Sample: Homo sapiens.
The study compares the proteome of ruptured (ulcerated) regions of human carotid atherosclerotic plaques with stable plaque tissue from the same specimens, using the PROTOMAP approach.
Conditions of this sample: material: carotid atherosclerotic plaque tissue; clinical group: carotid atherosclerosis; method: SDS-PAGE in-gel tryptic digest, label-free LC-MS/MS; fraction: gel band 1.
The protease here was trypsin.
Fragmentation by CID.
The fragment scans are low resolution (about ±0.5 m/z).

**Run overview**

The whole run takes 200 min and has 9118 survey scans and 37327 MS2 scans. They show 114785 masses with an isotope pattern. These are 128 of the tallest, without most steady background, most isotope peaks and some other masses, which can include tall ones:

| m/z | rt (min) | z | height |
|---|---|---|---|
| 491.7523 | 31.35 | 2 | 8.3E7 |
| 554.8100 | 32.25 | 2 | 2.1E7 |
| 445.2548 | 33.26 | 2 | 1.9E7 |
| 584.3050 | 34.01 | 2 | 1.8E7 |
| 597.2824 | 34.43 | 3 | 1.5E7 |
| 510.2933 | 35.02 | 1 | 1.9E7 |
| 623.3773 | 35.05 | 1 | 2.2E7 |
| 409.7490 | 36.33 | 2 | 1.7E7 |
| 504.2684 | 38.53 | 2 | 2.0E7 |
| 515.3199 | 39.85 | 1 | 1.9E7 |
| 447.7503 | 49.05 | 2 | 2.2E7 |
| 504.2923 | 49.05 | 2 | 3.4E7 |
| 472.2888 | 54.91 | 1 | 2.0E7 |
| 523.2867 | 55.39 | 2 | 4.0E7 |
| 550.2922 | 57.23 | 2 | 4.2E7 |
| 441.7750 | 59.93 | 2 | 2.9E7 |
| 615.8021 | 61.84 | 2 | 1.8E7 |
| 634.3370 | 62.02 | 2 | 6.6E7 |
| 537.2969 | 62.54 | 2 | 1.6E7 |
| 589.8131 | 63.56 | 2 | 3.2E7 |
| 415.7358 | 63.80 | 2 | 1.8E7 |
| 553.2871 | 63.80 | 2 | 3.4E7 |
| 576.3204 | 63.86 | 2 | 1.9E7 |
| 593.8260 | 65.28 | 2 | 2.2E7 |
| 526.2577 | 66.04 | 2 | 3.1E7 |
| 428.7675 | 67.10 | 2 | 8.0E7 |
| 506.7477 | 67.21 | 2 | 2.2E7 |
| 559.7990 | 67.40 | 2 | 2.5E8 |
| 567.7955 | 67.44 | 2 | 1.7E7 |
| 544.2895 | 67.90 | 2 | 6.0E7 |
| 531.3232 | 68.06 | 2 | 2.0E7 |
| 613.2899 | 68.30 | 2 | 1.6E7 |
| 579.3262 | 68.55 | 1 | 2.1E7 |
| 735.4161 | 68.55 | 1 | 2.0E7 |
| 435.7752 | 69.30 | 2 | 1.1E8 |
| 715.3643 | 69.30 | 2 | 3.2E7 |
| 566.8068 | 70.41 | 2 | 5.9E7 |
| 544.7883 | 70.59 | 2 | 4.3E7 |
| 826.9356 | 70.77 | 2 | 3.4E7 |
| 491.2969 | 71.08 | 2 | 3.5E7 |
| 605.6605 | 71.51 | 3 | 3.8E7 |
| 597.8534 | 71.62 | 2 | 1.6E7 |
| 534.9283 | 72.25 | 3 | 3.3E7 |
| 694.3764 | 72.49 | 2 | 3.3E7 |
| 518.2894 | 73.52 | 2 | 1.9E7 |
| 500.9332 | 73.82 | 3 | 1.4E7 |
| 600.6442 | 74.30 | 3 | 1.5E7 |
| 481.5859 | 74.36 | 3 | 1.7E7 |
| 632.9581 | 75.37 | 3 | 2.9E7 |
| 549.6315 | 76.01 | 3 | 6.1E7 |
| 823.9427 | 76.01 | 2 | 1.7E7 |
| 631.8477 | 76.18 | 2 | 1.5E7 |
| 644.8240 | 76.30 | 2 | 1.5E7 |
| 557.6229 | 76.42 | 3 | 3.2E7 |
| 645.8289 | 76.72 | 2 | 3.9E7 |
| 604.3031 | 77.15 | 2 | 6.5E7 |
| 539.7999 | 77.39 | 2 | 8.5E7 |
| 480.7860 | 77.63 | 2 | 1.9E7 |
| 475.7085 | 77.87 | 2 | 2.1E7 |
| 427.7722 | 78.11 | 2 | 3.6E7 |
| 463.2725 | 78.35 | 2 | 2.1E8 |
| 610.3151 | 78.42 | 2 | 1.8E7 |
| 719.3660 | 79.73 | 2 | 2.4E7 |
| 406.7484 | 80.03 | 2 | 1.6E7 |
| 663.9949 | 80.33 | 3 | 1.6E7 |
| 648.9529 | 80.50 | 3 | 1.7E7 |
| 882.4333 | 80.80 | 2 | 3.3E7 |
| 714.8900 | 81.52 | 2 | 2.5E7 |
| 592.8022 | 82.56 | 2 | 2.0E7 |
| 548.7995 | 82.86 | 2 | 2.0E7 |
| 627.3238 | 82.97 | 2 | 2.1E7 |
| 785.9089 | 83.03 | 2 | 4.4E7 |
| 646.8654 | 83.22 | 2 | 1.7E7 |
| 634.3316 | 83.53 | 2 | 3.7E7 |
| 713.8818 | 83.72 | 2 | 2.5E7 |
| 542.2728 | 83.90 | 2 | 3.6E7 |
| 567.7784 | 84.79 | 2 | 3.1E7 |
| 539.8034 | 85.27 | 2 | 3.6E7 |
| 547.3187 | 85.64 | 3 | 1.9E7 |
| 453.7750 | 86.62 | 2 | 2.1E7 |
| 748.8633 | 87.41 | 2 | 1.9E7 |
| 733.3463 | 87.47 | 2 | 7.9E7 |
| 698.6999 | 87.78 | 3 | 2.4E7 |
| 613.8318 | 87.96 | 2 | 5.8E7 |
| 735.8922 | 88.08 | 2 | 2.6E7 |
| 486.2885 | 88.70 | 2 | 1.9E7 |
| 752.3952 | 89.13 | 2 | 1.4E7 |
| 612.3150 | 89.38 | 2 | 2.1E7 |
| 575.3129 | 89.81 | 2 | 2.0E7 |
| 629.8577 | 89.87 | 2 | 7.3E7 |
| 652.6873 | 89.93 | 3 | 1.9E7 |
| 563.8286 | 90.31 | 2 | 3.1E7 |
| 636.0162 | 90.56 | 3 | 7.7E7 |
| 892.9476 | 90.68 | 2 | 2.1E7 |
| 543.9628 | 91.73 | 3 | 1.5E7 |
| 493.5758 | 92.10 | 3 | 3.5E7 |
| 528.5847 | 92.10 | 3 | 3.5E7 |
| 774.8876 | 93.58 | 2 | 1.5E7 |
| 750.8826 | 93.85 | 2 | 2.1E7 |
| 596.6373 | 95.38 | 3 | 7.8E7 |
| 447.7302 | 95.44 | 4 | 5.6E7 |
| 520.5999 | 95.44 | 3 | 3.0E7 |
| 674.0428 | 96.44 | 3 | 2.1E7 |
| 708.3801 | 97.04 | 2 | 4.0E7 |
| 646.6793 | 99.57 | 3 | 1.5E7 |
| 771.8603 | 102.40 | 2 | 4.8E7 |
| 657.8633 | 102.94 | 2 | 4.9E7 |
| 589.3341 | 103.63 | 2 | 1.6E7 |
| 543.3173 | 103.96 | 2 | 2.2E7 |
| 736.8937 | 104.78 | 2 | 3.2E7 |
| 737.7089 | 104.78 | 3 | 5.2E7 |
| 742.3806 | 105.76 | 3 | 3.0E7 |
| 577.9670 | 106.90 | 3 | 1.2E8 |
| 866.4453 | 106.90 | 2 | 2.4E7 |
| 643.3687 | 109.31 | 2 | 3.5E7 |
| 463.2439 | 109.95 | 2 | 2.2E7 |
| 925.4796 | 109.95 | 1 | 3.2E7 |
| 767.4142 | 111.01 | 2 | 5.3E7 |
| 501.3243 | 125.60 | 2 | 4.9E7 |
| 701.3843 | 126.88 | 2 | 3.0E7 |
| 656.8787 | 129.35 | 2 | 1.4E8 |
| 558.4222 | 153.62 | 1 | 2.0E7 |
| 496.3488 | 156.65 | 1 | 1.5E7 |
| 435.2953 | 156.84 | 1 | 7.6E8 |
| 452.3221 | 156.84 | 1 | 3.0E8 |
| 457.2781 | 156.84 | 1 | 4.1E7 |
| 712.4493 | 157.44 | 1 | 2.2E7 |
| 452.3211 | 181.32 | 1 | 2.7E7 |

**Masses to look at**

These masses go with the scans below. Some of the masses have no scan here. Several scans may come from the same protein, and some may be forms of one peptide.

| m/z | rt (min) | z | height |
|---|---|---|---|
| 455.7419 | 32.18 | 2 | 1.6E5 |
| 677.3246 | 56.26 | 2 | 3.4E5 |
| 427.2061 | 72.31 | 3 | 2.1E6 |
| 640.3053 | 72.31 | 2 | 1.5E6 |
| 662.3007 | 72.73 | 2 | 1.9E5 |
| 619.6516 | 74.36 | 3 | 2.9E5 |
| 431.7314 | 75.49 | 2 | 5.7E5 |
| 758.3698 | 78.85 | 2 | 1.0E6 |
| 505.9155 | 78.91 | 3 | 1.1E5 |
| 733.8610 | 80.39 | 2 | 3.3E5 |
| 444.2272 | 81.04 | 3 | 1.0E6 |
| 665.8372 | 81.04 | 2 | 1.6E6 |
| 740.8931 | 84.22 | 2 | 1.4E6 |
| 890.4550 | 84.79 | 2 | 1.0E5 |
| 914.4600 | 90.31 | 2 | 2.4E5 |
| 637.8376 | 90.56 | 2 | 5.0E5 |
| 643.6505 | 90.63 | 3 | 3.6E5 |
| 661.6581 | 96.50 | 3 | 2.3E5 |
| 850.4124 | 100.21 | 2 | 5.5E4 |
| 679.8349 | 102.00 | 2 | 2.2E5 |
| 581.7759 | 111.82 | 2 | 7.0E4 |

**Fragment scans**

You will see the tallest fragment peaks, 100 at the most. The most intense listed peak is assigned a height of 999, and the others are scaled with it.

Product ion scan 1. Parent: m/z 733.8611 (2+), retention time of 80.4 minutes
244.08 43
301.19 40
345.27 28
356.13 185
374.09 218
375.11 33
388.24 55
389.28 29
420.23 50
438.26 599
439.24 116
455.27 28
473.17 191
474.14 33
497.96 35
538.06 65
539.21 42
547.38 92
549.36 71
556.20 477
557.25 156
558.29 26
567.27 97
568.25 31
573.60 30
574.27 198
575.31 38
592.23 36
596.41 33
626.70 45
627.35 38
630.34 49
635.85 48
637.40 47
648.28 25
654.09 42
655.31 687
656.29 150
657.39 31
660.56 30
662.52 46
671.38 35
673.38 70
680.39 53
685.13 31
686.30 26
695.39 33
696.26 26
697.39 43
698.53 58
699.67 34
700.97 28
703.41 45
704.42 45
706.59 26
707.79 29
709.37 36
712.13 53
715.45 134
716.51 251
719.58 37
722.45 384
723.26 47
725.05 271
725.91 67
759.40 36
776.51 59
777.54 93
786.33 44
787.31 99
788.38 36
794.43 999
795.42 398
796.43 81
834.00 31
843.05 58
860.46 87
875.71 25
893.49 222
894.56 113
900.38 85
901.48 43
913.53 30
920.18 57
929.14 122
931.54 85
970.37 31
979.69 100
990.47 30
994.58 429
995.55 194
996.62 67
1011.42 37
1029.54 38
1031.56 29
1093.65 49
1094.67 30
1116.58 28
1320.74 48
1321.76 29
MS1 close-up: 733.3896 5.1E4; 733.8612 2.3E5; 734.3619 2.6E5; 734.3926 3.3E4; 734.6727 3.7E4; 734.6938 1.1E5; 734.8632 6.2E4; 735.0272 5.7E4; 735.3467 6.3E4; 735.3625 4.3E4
Peak labels: 356.13 (b3-H2O), 374.09 (b3), 375.11 (b3 isotope), 420.23 (y4-H2O), 438.26 (y4), 439.24 (y4 isotope), 455.27 (b4-H2O), 473.17 (b4), 474.14 (b4 isotope), 547.38 (y11^2+), 549.36 (y5-H2O), 556.20 (b5-H2O), 557.25 (b5-H2O isotope), 567.27 (y5), 568.25 (y5 isotope), 574.27 (b5), 575.31 (b5 isotope), 655.31 (b6-H2O or y13^2+), 673.38 (b6), 680.39 (y6), 725.05 (parent-H2O^2+), 759.40 (a8), 787.31 (b8), 788.38 (b8 isotope), 794.43 (y8), 795.42 (y8 isotope), 893.49 (y9), 894.56 (y9 isotope), 900.38 (b9), 901.48 (b9 isotope), 994.58 (y10), 995.55 (y10 isotope), 1011.42 (b10-H2O), 1029.54 (b10), 1093.65 (y11), 1094.67 (y11 isotope), 1320.74 (b13), 1321.76 (b13 isotope)
Matches:
- (fo)-ESEVTVGGLEPGHK (confidence 90%)

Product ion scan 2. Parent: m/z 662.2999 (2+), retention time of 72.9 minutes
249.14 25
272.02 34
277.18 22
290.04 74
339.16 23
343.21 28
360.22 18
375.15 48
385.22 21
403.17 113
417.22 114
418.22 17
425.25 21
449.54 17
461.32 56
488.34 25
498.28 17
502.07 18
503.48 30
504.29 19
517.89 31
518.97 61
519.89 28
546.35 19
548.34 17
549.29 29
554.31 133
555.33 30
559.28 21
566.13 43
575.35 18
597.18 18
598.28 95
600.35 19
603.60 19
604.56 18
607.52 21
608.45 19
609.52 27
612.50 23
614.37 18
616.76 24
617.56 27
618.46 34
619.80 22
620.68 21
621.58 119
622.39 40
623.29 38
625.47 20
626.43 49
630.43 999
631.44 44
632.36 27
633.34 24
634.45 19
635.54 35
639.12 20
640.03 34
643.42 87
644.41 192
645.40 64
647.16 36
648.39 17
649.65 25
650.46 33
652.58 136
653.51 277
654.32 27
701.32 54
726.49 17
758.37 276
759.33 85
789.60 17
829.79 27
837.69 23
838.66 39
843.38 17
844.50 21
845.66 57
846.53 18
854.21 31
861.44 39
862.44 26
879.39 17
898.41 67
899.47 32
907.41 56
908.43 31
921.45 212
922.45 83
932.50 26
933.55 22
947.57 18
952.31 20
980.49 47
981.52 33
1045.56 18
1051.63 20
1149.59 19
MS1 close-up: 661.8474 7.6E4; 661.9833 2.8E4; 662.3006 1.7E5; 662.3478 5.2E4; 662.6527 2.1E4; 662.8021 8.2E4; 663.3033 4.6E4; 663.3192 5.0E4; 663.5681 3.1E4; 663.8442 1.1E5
Peak labels: 272.02 (b2-H2O), 290.04 (b2), 343.21 (y3-NH3), 360.22 (y3), 375.15 (a3), 385.22 (b3-H2O), 403.17 (b3), 417.22 (y4), 418.22 (y4 isotope), 549.29 (b4-NH3), 554.31 (y5), 555.33 (y5 isotope), 623.29 (b5), 653.51 (parent-H2O^2+), 701.32 (y6), 758.37 (y7), 759.33 (y7 isotope), 907.41 (b7), 908.43 (b7 isotope), 921.45 (y8), 922.45 (y8 isotope)
Matches:
- (fo)-M(ox)NLYGFHGGQR (confidence 80%)

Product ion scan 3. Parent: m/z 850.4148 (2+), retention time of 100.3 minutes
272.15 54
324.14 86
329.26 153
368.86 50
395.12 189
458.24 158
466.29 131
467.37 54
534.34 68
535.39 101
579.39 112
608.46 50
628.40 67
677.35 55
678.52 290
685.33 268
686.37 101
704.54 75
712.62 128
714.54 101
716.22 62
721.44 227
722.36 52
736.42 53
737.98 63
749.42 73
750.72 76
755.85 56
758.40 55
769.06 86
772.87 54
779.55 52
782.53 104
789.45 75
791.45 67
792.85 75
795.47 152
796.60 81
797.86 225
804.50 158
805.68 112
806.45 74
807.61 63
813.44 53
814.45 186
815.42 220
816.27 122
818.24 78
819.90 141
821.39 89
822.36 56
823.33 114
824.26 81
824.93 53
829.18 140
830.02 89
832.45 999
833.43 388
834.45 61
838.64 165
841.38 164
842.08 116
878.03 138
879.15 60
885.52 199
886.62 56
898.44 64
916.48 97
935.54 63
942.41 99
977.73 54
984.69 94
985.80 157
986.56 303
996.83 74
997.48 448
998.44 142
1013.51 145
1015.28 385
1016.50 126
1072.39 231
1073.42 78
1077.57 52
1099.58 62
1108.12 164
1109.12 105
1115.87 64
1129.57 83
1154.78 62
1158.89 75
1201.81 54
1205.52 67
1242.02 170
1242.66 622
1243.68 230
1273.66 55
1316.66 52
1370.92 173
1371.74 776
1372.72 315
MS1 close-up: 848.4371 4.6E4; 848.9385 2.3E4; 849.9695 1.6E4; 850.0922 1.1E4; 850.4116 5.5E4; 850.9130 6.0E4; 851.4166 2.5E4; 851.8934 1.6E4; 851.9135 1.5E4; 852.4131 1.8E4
Peak labels: 329.26 (y3), 458.24 (y4), 628.40 (y6), 685.33 (y7), 686.37 (y7 isotope), 716.22 (b7), 758.40 (y15^2+), 815.42 (b8), 816.27 (b8 isotope), 841.38 (parent-H2O^2+), 885.52 (y9), 886.62 (y9 isotope), 898.44 (b9-H2O), 916.48 (b9), 984.69 (y10), 997.48 (b10-H2O), 998.44 (b10-H2O isotope), 1015.28 (b10), 1072.39 (b11), 1073.42 (b11 isotope), 1129.57 (b12), 1242.66 (b13), 1243.68 (b13 isotope), 1371.74 (b14), 1372.72 (b14 isotope)
Matches:
- (fo)-VGGEESEVTVGGLEPGR (confidence 90%)

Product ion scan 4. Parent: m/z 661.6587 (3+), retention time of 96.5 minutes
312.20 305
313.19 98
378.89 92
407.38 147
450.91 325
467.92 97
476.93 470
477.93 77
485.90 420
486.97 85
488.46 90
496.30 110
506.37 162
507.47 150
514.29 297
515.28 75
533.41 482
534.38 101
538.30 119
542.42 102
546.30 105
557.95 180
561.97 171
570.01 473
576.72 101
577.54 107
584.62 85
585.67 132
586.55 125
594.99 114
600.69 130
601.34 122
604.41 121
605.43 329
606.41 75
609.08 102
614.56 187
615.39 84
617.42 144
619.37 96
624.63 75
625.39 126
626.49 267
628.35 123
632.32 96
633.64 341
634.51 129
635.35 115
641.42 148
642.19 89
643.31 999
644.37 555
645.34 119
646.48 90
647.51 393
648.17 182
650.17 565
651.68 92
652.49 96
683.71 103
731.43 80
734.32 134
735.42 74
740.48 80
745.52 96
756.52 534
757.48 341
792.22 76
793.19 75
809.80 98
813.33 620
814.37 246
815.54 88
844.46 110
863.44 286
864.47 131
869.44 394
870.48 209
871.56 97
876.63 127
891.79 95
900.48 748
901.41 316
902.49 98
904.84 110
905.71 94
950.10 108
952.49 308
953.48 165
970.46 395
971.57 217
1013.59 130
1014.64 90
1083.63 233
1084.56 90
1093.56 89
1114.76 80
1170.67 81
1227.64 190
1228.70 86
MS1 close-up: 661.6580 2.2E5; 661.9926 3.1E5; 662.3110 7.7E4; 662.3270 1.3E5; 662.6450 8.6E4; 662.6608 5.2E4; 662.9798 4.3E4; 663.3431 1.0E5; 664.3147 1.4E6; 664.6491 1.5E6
Peak labels: 312.20 (y2), 378.89 (b7^2+ or y6^2+), 407.38 (y7^2+), 450.91 (y8^2+), 476.93 (b9-H2O^2+), 485.90 (b9^2+), 496.30 (y4-H2O), 514.29 (y4), 515.28 (y4 isotope), 533.41 (b10-H2O^2+), 542.42 (b10^2+), 557.95 (y10^2+), 605.43 (b12-H2O^2+ or y11-H2O^2+), 614.56 (y11^2+ or b12^2+), 641.42 (b6), 643.31 (y5), 644.37 (y5 isotope), 756.52 (y6 or b7), 813.33 (y7), 814.37 (y7 isotope), 869.44 (b8), 870.48 (b8 isotope), 900.48 (y8), 901.41 (y8 isotope), 952.49 (b9-H2O), 953.48 (b9-H2O isotope), 970.46 (b9), 971.57 (b9 isotope), 1013.59 (y9), 1014.64 (y9 isotope), 1083.63 (b10), 1084.56 (b10 isotope), 1114.76 (y10), 1170.67 (b11), 1227.64 (y11 or b12)
Matches:
- (fo)-IGGDRNDITLSGLESDHR (confidence 85%)

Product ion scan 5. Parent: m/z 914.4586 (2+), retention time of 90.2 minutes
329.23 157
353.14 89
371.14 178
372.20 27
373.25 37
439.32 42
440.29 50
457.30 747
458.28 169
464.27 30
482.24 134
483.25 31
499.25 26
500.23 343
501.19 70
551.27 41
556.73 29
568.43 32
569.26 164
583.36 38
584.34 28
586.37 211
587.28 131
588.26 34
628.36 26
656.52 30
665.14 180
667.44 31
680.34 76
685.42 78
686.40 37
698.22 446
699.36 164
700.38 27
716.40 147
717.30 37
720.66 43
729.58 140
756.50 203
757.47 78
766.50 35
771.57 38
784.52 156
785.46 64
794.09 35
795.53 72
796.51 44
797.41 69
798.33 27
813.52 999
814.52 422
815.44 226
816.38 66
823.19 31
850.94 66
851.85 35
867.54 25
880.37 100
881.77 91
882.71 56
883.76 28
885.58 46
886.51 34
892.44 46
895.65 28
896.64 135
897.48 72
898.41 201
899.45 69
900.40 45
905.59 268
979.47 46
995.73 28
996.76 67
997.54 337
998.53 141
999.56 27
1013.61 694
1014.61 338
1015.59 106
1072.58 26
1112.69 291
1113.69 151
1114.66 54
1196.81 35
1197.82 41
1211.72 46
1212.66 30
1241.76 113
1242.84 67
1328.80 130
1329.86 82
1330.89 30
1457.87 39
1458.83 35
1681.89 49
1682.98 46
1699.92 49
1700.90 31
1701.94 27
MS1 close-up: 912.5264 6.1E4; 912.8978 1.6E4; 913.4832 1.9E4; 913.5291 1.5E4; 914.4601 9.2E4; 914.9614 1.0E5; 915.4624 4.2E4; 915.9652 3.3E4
Compared with scan 3, this peptide measures about 128.09 Da heavier. The peaks in common include that scan's b7 and b11. Shifted by that mass: scan 3's y3 to 457.30 (y4 here), y4 to 586.37 (y5 here), y6 to 756.50 (y7 here), y7 to 813.52 (y8 here), y9 to 1013.61 (y10 here).
Peak labels: 353.14 (b4-H2O), 371.14 (b4), 372.20 (b4 isotope), 439.32 (y4-H2O), 440.29 (y4-NH3), 457.30 (y4), 458.28 (y4 isotope), 482.24 (b5-H2O), 500.23 (b5), 501.19 (b5 isotope), 568.43 (y5-H2O), 569.26 (b6-H2O), 586.37 (y5), 587.28 (b6), 588.26 (b6 isotope), 665.14 (y13^2+), 698.22 (b7-H2O), 716.40 (b7), 717.30 (b7 isotope), 729.58 (y14^2+), 756.50 (y7), 757.47 (y7 isotope), 794.09 (y15^2+), 795.53 (y8-H2O), 797.41 (b8-H2O), 813.52 (y8), 814.52 (y8 isotope), 850.94 (y17^2+), 898.41 (b9-H2O), 899.45 (b9-H2O isotope), 905.59 (parent-H2O^2+), 997.54 (b10-H2O), 998.53 (b10-H2O isotope), 1013.61 (y10), 1014.61 (y10 isotope), 1072.58 (b11), 1112.69 (y11), 1113.69 (y11 isotope), 1241.76 (y12), 1242.84 (y12 isotope), 1328.80 (y13), 1329.86 (y13 isotope), 1457.87 (y14), 1458.83 (y14 isotope), 1681.89 (b17), 1682.98 (b17 isotope)
Matches:
- (fo)-VGGEESEVTVGGLEPGRK (confidence 90%)

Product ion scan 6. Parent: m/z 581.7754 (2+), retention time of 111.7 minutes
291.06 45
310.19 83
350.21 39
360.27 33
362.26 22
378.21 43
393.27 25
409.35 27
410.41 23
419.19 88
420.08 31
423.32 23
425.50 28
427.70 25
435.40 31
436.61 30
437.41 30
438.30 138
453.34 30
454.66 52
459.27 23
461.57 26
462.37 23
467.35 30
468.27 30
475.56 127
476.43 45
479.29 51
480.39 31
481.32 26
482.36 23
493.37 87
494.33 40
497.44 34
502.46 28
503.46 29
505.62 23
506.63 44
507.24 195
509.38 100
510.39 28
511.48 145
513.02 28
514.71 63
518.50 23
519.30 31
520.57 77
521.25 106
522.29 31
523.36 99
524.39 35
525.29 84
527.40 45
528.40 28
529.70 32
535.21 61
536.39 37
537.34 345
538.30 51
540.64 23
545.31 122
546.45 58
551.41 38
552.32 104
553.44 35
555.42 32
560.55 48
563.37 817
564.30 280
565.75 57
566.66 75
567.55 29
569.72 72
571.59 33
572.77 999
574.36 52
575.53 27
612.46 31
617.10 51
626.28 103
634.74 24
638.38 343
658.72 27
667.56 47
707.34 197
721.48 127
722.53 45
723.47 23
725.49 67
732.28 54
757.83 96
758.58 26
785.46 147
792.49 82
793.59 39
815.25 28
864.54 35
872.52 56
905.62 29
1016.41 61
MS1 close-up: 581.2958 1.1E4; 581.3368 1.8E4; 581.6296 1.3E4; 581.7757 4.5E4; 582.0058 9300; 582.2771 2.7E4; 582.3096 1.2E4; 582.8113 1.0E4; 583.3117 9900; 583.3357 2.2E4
Peak labels: 291.06 (b2), 310.19 (y2), 350.21 (a3), 378.21 (b3), 438.30 (y3), 507.24 (b4-H2O), 525.29 (b4), 537.34 (y4), 538.30 (y4 isotope), 572.77 (parent-H2O^2+), 626.28 (b5), 638.38 (y5), 707.34 (b6-H2O), 785.46 (y6), 872.52 (y7), 1016.41 (b8)
Matches:
- (fo)-FDSFTVQYK (confidence 90%)

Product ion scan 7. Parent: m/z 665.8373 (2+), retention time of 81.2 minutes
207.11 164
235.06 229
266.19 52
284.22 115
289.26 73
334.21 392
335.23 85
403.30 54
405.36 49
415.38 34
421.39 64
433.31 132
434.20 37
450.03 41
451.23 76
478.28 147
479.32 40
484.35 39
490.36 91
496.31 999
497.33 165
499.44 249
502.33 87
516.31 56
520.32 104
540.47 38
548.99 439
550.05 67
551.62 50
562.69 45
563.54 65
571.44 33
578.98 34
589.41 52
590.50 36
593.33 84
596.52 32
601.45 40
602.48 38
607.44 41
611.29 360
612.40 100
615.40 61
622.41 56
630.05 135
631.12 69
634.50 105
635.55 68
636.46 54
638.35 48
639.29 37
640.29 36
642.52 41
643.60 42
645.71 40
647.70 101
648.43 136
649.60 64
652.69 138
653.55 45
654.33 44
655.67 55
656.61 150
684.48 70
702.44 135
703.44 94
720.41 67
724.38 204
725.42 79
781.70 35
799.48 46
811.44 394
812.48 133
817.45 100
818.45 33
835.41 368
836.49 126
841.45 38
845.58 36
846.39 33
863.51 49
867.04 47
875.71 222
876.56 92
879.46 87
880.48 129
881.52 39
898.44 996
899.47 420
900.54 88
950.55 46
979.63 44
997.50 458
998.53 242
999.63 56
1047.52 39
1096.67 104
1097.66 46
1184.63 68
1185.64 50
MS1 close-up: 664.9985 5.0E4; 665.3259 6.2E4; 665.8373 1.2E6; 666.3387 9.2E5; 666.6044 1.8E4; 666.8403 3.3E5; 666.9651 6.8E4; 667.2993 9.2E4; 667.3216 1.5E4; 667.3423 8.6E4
Peak labels: 207.11 (a2), 235.06 (b2), 266.19 (y2-H2O), 284.22 (y2), 334.21 (b3), 433.31 (b4), 434.20 (b4 isotope), 478.28 (y4-H2O), 496.31 (y4), 497.33 (y4 isotope), 499.44 (y9^2+), 502.33 (b5-H2O), 520.32 (b5), 548.99 (y10^2+), 589.41 (b6-H2O), 593.33 (y5-H2O), 607.44 (b6), 611.29 (y5), 612.40 (y5 isotope), 702.44 (b7-H2O), 720.41 (b7), 724.38 (y6), 725.42 (y6 isotope), 811.44 (y7), 812.48 (y7 isotope), 817.45 (b8-H2O), 818.45 (b8-H2O isotope), 835.41 (b8), 836.49 (b8 isotope), 880.48 (y8-H2O), 881.52 (y8-H2O isotope), 898.44 (y8), 899.47 (y8 isotope), 997.50 (y9), 998.53 (y9 isotope), 1047.52 (b10), 1096.67 (y10), 1097.66 (y10 isotope), 1184.63 (b11), 1185.64 (b11 isotope)
Matches:
- SFVVSSLDPDHK (confidence 99%)

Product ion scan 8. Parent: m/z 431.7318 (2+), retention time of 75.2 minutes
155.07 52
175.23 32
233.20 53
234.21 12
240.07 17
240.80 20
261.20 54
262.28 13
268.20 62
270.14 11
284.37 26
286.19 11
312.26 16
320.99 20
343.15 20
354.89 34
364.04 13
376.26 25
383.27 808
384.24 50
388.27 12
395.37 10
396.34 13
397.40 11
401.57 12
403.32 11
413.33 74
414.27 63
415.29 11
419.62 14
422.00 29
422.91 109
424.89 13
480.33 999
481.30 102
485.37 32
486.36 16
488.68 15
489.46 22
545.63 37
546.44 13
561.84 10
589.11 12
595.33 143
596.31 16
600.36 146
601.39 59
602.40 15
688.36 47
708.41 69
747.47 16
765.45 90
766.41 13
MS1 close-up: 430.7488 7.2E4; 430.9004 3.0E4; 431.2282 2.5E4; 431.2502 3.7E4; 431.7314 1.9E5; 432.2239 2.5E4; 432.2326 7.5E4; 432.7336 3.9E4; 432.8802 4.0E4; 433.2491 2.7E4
Peak labels: 155.07 (b2), 175.23 (y1), 268.20 (b3), 354.89 (y6^2+), 383.27 (y3 or b4), 422.91 (parent-H2O^2+), 480.33 (y4), 481.30 (y4 isotope), 595.33 (y5), 596.31 (y5 isotope), 688.36 (b7), 708.41 (y6), 765.45 (y7), 766.41 (y7 isotope)
Matches:
- PGLDPAHR (confidence 99%)

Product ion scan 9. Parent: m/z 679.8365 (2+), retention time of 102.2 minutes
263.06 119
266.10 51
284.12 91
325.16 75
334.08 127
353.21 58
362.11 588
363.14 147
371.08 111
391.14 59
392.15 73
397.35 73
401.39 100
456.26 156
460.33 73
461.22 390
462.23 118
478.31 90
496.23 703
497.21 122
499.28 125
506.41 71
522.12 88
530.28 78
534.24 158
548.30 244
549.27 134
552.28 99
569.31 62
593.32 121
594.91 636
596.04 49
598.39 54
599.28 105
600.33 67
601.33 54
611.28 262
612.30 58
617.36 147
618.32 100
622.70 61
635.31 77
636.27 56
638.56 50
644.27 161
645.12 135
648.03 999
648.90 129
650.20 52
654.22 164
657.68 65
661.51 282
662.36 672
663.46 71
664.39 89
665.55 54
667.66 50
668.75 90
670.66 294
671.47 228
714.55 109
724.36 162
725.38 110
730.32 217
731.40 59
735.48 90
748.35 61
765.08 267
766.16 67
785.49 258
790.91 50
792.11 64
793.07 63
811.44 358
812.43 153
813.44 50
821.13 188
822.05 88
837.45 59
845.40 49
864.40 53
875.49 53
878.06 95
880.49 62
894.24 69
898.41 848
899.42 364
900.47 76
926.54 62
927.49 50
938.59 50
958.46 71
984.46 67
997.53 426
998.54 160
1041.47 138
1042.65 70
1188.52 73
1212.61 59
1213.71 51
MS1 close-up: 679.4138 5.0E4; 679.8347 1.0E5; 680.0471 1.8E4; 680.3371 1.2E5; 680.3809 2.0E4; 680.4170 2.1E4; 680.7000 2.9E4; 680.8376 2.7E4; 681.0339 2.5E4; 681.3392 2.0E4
Against scan 7, this peptide measures about 28.00 Da heavier. Shared peaks include scan 7's y2, y4, y5, y6, y7, y8, y9 and y9^2+. Shifted by that mass: that scan's b2 to 263.06, b3 to 362.11, b4 to 461.22, b5 to 548.30, b6 to 635.31.
Peak labels: 263.06 (b2), 266.10 (y2-H2O), 284.12 (y2), 334.08 (a3), 362.11 (b3), 363.14 (b3 isotope), 461.22 (b4), 462.23 (b4 isotope), 496.23 (y4), 497.21 (y4 isotope), 499.28 (y9^2+), 530.28 (b5-H2O), 548.30 (b5), 611.28 (y5), 612.30 (y5 isotope), 617.36 (b6-H2O), 635.31 (b6), 724.36 (y6), 730.32 (b7-H2O), 731.40 (b7-H2O isotope), 748.35 (b7), 811.44 (y7), 812.43 (y7 isotope), 845.40 (b8-H2O), 880.49 (y8-H2O), 898.41 (y8), 899.42 (y8 isotope), 997.53 (y9), 998.54 (y9 isotope), 1212.61 (b11), 1213.71 (b11 isotope)
Matches:
- (fo)-SFVVSSLDPDHK (confidence 80%)

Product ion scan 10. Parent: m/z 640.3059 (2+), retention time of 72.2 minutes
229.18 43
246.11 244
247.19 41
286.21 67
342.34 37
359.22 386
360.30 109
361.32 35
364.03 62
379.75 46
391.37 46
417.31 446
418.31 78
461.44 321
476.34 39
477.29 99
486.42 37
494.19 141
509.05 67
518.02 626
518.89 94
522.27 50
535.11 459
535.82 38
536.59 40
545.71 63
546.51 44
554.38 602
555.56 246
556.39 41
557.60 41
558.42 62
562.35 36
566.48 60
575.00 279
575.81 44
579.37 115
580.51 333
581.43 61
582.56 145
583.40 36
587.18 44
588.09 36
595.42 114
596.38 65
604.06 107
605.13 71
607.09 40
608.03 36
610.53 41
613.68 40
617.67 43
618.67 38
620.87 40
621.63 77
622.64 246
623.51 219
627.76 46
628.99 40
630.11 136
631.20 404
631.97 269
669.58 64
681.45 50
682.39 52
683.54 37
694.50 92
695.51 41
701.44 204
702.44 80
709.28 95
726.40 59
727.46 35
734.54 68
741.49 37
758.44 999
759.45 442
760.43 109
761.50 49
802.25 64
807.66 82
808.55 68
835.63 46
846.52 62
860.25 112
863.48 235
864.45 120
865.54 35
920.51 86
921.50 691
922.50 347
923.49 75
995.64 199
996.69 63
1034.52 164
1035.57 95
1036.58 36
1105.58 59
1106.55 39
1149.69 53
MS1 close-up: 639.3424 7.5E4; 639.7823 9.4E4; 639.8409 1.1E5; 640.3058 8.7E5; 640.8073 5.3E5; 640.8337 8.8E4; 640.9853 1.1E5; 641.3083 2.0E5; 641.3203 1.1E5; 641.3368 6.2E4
Peak labels: 229.18 (b2-NH3), 246.11 (b2), 286.21 (y2-NH3), 359.22 (b3), 360.30 (y3), 361.32 (y3 isotope), 417.31 (y4), 418.31 (y4 isotope), 461.44 (y8^2+), 518.02 (y9^2+), 522.27 (b4), 554.38 (y5), 555.56 (y5 isotope), 562.35 (b5-NH3), 575.00 (y10^2+), 579.37 (b5), 631.20 (parent-H2O^2+), 701.44 (y6), 702.44 (y6 isotope), 709.28 (b6-NH3), 726.40 (b6), 727.46 (b6 isotope), 741.49 (y7-NH3), 758.44 (y7), 759.45 (y7 isotope), 846.52 (b7-NH3), 863.48 (b7), 864.45 (b7 isotope), 920.51 (b8), 921.50 (y8), 922.50 (y8 isotope), 1034.52 (y9), 1035.57 (y9 isotope), 1105.58 (b10), 1106.55 (b10 isotope)
Matches:
- MNLYGFHGGQR (confidence 99%)

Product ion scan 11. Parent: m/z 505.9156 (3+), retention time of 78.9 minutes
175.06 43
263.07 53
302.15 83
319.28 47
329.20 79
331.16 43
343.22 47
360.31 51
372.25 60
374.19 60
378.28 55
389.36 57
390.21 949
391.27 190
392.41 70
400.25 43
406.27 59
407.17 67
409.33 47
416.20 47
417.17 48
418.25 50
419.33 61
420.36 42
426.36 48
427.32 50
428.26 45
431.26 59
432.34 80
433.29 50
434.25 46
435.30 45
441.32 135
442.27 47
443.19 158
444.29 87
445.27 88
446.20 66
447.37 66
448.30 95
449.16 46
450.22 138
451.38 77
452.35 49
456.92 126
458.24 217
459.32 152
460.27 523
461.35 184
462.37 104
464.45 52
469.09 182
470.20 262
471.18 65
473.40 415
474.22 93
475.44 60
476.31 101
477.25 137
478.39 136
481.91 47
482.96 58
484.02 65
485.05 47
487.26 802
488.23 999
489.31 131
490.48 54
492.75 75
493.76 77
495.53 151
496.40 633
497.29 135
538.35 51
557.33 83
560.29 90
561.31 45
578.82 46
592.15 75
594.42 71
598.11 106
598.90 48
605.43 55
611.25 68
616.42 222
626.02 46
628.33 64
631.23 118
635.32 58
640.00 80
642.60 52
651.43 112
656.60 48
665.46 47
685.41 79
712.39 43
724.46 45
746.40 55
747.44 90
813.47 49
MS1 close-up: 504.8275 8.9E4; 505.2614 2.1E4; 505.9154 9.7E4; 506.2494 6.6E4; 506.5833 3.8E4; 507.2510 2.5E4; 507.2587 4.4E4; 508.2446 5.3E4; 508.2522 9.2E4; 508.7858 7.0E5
Against scan 3, the neutral mass is about 184.09 Da lighter. Recurring here: scan 3's y3, y4, y6 and y7. Shifted by that mass: that scan's b8 to 631.23 (b6 here).
Peak labels: 175.06 (y1), 329.20 (y3), 443.19 (y9^2+), 458.24 (y4), 473.40 (b10^2+), 557.33 (y11^2+), 628.33 (y6), 631.23 (b6), 685.41 (y7)
Matches:
- GEESEVTVGGLEPGR (confidence 90%)

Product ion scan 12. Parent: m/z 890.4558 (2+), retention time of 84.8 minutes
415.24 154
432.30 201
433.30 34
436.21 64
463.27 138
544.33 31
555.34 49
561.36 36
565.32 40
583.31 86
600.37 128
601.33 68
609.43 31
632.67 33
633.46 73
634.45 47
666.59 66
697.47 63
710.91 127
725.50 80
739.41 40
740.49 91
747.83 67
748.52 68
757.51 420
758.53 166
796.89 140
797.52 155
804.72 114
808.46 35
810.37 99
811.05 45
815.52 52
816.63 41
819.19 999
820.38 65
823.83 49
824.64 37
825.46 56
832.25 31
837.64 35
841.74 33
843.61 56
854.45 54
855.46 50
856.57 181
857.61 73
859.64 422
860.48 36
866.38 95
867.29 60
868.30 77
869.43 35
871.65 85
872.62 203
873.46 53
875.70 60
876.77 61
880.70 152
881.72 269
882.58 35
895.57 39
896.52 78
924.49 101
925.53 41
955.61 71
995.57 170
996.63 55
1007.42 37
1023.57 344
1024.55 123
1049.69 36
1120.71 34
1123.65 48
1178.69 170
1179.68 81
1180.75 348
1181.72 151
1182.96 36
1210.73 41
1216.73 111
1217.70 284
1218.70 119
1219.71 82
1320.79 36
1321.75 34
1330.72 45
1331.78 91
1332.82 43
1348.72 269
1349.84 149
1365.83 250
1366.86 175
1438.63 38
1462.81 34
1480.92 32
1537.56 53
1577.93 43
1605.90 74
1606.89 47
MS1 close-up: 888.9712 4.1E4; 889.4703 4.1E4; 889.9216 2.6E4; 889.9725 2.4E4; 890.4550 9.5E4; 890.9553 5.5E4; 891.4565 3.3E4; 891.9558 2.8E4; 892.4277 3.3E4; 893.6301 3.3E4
Peak labels: 415.24 (b3), 432.30 (y4), 433.30 (y4 isotope), 544.33 (y5-NH3), 561.36 (y5), 583.31 (b5-NH3), 600.37 (b5), 697.47 (b6), 739.41 (y7-H2O), 740.49 (y7-NH3), 757.51 (y7), 758.53 (y7 isotope), 797.52 (a7), 808.46 (b7-NH3), 819.19 (y15^2+), 825.46 (b7), 856.57 (y8), 857.61 (y8 isotope), 881.72 (parent-H2O^2+), 896.52 (a8), 924.49 (b8), 925.53 (b8 isotope), 955.61 (y9), 995.57 (a9), 1023.57 (b9), 1024.55 (b9 isotope), 1120.71 (b10), 1180.75 (y11), 1181.72 (y11 isotope), 1219.71 (b11), 1330.72 (b12-H2O), 1331.78 (b12-NH3), 1332.82 (b12-NH3 isotope), 1348.72 (b12), 1349.84 (b12 isotope), 1365.83 (y13), 1366.86 (y13 isotope), 1462.81 (y14-H2O), 1480.92 (y14), 1605.90 (b15), 1606.89 (b15 isotope)
Matches:
- (fo)-DRDGQPQVVPVEGSLR (confidence 80%)

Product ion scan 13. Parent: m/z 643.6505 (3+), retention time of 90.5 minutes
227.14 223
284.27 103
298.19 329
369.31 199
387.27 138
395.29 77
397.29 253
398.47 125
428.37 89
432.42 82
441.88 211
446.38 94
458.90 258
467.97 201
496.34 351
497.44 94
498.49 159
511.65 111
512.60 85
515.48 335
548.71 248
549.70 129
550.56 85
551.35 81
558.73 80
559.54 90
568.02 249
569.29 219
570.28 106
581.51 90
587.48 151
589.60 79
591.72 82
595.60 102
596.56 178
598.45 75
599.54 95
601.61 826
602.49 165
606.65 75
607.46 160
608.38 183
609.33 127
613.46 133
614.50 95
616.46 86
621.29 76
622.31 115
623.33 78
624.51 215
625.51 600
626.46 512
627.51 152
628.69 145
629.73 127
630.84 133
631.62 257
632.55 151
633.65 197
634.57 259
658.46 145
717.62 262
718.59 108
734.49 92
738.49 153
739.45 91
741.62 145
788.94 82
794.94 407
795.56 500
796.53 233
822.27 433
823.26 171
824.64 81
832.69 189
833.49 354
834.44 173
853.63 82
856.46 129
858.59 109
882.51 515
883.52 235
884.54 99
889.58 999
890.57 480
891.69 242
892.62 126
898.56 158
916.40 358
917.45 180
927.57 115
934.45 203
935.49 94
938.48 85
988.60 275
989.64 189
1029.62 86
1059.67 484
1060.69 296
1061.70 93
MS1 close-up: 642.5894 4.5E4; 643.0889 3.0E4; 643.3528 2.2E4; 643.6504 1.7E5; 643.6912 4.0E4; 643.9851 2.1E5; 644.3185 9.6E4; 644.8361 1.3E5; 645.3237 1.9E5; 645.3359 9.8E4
Peak labels: 284.27 (y2), 467.97 (b9^2+), 496.34 (y4), 497.44 (y4 isotope), 498.49 (y9^2+), 515.48 (b10-H2O^2+), 558.73 (b11-H2O^2+), 568.02 (b11^2+), 589.60 (y11-H2O^2+), 596.56 (b12^2+), 598.45 (y11^2+), 601.61 (y17^3+), 625.51 (y5), 717.62 (b14^2+), 734.49 (b7), 738.49 (y6), 739.45 (y6 isotope), 795.56 (y7), 796.53 (y7 isotope), 824.64 (y15^2+), 833.49 (b8), 834.44 (b8 isotope), 882.51 (y8), 883.52 (y8 isotope), 934.45 (b9), 935.49 (b9 isotope)
Matches:
- (fo)-VPGHEEGVTISGLEPDHK (confidence 70%)

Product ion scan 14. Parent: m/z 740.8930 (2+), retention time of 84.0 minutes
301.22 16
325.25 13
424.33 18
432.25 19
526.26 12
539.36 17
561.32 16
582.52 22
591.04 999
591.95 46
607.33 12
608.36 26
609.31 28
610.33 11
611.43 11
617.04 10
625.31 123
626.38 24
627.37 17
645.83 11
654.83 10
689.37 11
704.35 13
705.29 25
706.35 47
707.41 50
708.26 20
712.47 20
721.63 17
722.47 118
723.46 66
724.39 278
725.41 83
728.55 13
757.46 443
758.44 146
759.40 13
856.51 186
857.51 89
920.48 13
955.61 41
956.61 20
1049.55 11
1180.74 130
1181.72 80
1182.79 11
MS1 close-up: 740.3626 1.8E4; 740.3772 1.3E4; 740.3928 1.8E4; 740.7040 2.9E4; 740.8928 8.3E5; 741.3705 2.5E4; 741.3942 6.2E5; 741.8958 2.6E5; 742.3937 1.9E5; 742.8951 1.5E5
Peak labels: 432.25 (y4), 561.32 (y5), 591.04 (y11^2+), 608.36 (b6-NH3), 625.31 (b6), 626.38 (b6 isotope), 706.35 (b7-H2O), 707.41 (b7-NH3), 708.26 (b7-NH3 isotope), 724.39 (b7), 725.41 (b7 isotope), 757.46 (y7), 758.44 (y7 isotope), 856.51 (y8), 857.51 (y8 isotope), 920.48 (b9), 955.61 (y9), 956.61 (y9 isotope), 1049.55 (b10), 1180.74 (y11), 1181.72 (y11 isotope)
Matches:
- DGQPQVVPVEGSLR (confidence 99%)

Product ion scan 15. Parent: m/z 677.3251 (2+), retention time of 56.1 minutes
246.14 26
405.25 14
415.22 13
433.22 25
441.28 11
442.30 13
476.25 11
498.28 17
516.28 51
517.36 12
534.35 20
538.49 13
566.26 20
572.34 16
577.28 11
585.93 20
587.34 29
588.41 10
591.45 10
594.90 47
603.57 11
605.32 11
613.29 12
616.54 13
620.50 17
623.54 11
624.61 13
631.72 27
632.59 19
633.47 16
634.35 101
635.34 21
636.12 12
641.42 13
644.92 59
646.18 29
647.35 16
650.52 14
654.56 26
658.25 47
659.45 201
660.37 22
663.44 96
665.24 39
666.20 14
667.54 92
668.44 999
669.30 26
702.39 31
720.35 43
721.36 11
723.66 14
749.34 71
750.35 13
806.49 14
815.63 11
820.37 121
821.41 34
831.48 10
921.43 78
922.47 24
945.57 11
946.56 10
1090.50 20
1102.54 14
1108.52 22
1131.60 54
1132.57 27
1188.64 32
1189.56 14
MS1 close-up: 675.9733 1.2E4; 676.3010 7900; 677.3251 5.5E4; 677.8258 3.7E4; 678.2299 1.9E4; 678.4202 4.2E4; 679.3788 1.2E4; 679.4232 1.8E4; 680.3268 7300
Peak labels: 246.14 (y2), 433.22 (b4), 516.28 (b5-H2O), 517.36 (b5-H2O isotope), 534.35 (b5), 587.34 (b6-H2O), 588.41 (b6-H2O isotope), 594.90 (y12^2+), 634.35 (y6), 635.34 (y6 isotope), 668.44 (parent-H2O^2+), 702.39 (b7-H2O), 720.35 (b7), 721.36 (b7 isotope), 820.37 (y8), 821.41 (y8 isotope), 921.43 (y9), 922.47 (y9 isotope), 1090.50 (b11-H2O), 1108.52 (b11), 1131.60 (y11), 1132.57 (y11 isotope), 1188.64 (y12), 1189.56 (y12 isotope)
Matches:
- (fo)-HGPLTADGTTEAR (confidence 85%)

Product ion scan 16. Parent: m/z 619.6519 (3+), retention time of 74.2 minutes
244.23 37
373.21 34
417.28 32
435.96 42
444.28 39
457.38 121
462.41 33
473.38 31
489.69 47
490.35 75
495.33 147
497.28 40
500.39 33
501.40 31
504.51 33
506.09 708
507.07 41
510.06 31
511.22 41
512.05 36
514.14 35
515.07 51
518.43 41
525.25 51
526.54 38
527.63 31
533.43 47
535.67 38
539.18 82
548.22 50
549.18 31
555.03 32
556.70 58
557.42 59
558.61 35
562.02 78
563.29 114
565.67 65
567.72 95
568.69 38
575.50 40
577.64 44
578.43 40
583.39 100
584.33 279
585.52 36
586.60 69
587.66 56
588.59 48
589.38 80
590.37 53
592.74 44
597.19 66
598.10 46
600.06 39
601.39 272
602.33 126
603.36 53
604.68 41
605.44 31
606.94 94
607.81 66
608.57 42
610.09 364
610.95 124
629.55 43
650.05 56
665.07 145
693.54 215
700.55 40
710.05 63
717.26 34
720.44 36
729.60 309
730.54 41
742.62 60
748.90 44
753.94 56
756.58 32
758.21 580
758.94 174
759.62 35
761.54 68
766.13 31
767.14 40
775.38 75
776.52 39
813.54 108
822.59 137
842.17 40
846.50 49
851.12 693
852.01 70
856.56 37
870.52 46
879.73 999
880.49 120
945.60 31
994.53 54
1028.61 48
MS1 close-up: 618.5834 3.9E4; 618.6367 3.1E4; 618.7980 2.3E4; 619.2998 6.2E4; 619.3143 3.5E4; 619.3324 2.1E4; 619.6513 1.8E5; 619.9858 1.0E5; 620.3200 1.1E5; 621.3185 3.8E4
Peak labels: 457.38 (y4), 506.09 (y14^3+), 567.72 (y16^3+), 665.07 (y13^2+), 756.58 (y7), 758.21 (y14^2+), 813.54 (y8), 822.59 (y15^2+), 851.12 (y16^2+), 879.73 (y17^2+)
Matches:
- VGGEE(cam)SEVTVGGLEPGRK (confidence 25%)
- VGGE(cam)ESEVTVGGLEPGRK (confidence 25%)
- VGGEESEVTVGGLE(cam)PGRK (confidence 15%)
- VGGEESE(cam)VTVGGLEPGRK (confidence 5%)
The peaks do not settle the modification site.

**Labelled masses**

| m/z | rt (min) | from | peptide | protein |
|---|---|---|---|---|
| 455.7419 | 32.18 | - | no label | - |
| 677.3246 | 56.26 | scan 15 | (fo)-HGPLTADGTTEAR | TNXB |
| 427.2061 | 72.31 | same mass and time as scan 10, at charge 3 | MNLYGFHGGQR | TNXB |
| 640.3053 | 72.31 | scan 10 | MNLYGFHGGQR | TNXB |
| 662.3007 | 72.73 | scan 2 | (fo)-M(ox)NLYGFHGGQR (uncertain) | TNXB, if the peptide is right |
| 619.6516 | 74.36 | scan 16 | VGGEE(cam)SEVTVGGLEPGRK (only a guess) | TNXB, if the peptide is right |
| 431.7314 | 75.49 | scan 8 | PGLDPAHR | TNXB |
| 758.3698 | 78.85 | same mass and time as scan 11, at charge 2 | GEESEVTVGGLEPGR | TNXB |
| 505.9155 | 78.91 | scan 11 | GEESEVTVGGLEPGR | TNXB |
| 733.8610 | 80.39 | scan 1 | (fo)-ESEVTVGGLEPGHK | TNXB |
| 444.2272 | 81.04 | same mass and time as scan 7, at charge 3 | SFVVSSLDPDHK | TNXB |
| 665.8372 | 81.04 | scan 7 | SFVVSSLDPDHK | TNXB |
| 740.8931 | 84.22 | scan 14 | DGQPQVVPVEGSLR | TNXB |
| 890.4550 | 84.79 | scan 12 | (fo)-DRDGQPQVVPVEGSLR (uncertain) | TNXB, if the peptide is right |
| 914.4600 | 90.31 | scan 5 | (fo)-VGGEESEVTVGGLEPGRK | TNXB |
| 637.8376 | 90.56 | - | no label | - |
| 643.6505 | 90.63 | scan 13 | (fo)-VPGHEEGVTISGLEPDHK (uncertain) | TNXB, if the peptide is right |
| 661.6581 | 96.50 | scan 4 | (fo)-IGGDRNDITLSGLESDHR | TNXB |
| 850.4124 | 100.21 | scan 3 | (fo)-VGGEESEVTVGGLEPGR | TNXB |
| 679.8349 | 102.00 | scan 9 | (fo)-SFVVSSLDPDHK (uncertain) | TNXB, if the peptide is right |
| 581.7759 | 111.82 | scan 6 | (fo)-FDSFTVQYK | TNXB |

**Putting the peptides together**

- Scans 1, 3, 4, 5, 6, 7, 8, 10, 11, 14 and 15: 11 peptides of Tenascin-X (TNXB, P22105). These scans cover residues 1211-1222, 1399-1407, 1422-1435, 1750-1762, 1814-1827, 1832-1839, 1927-1944, 2053-2063 and 2141-2158 of its 4244 residues. Scans 2, 9, 12, 13 and 16 may belong here too.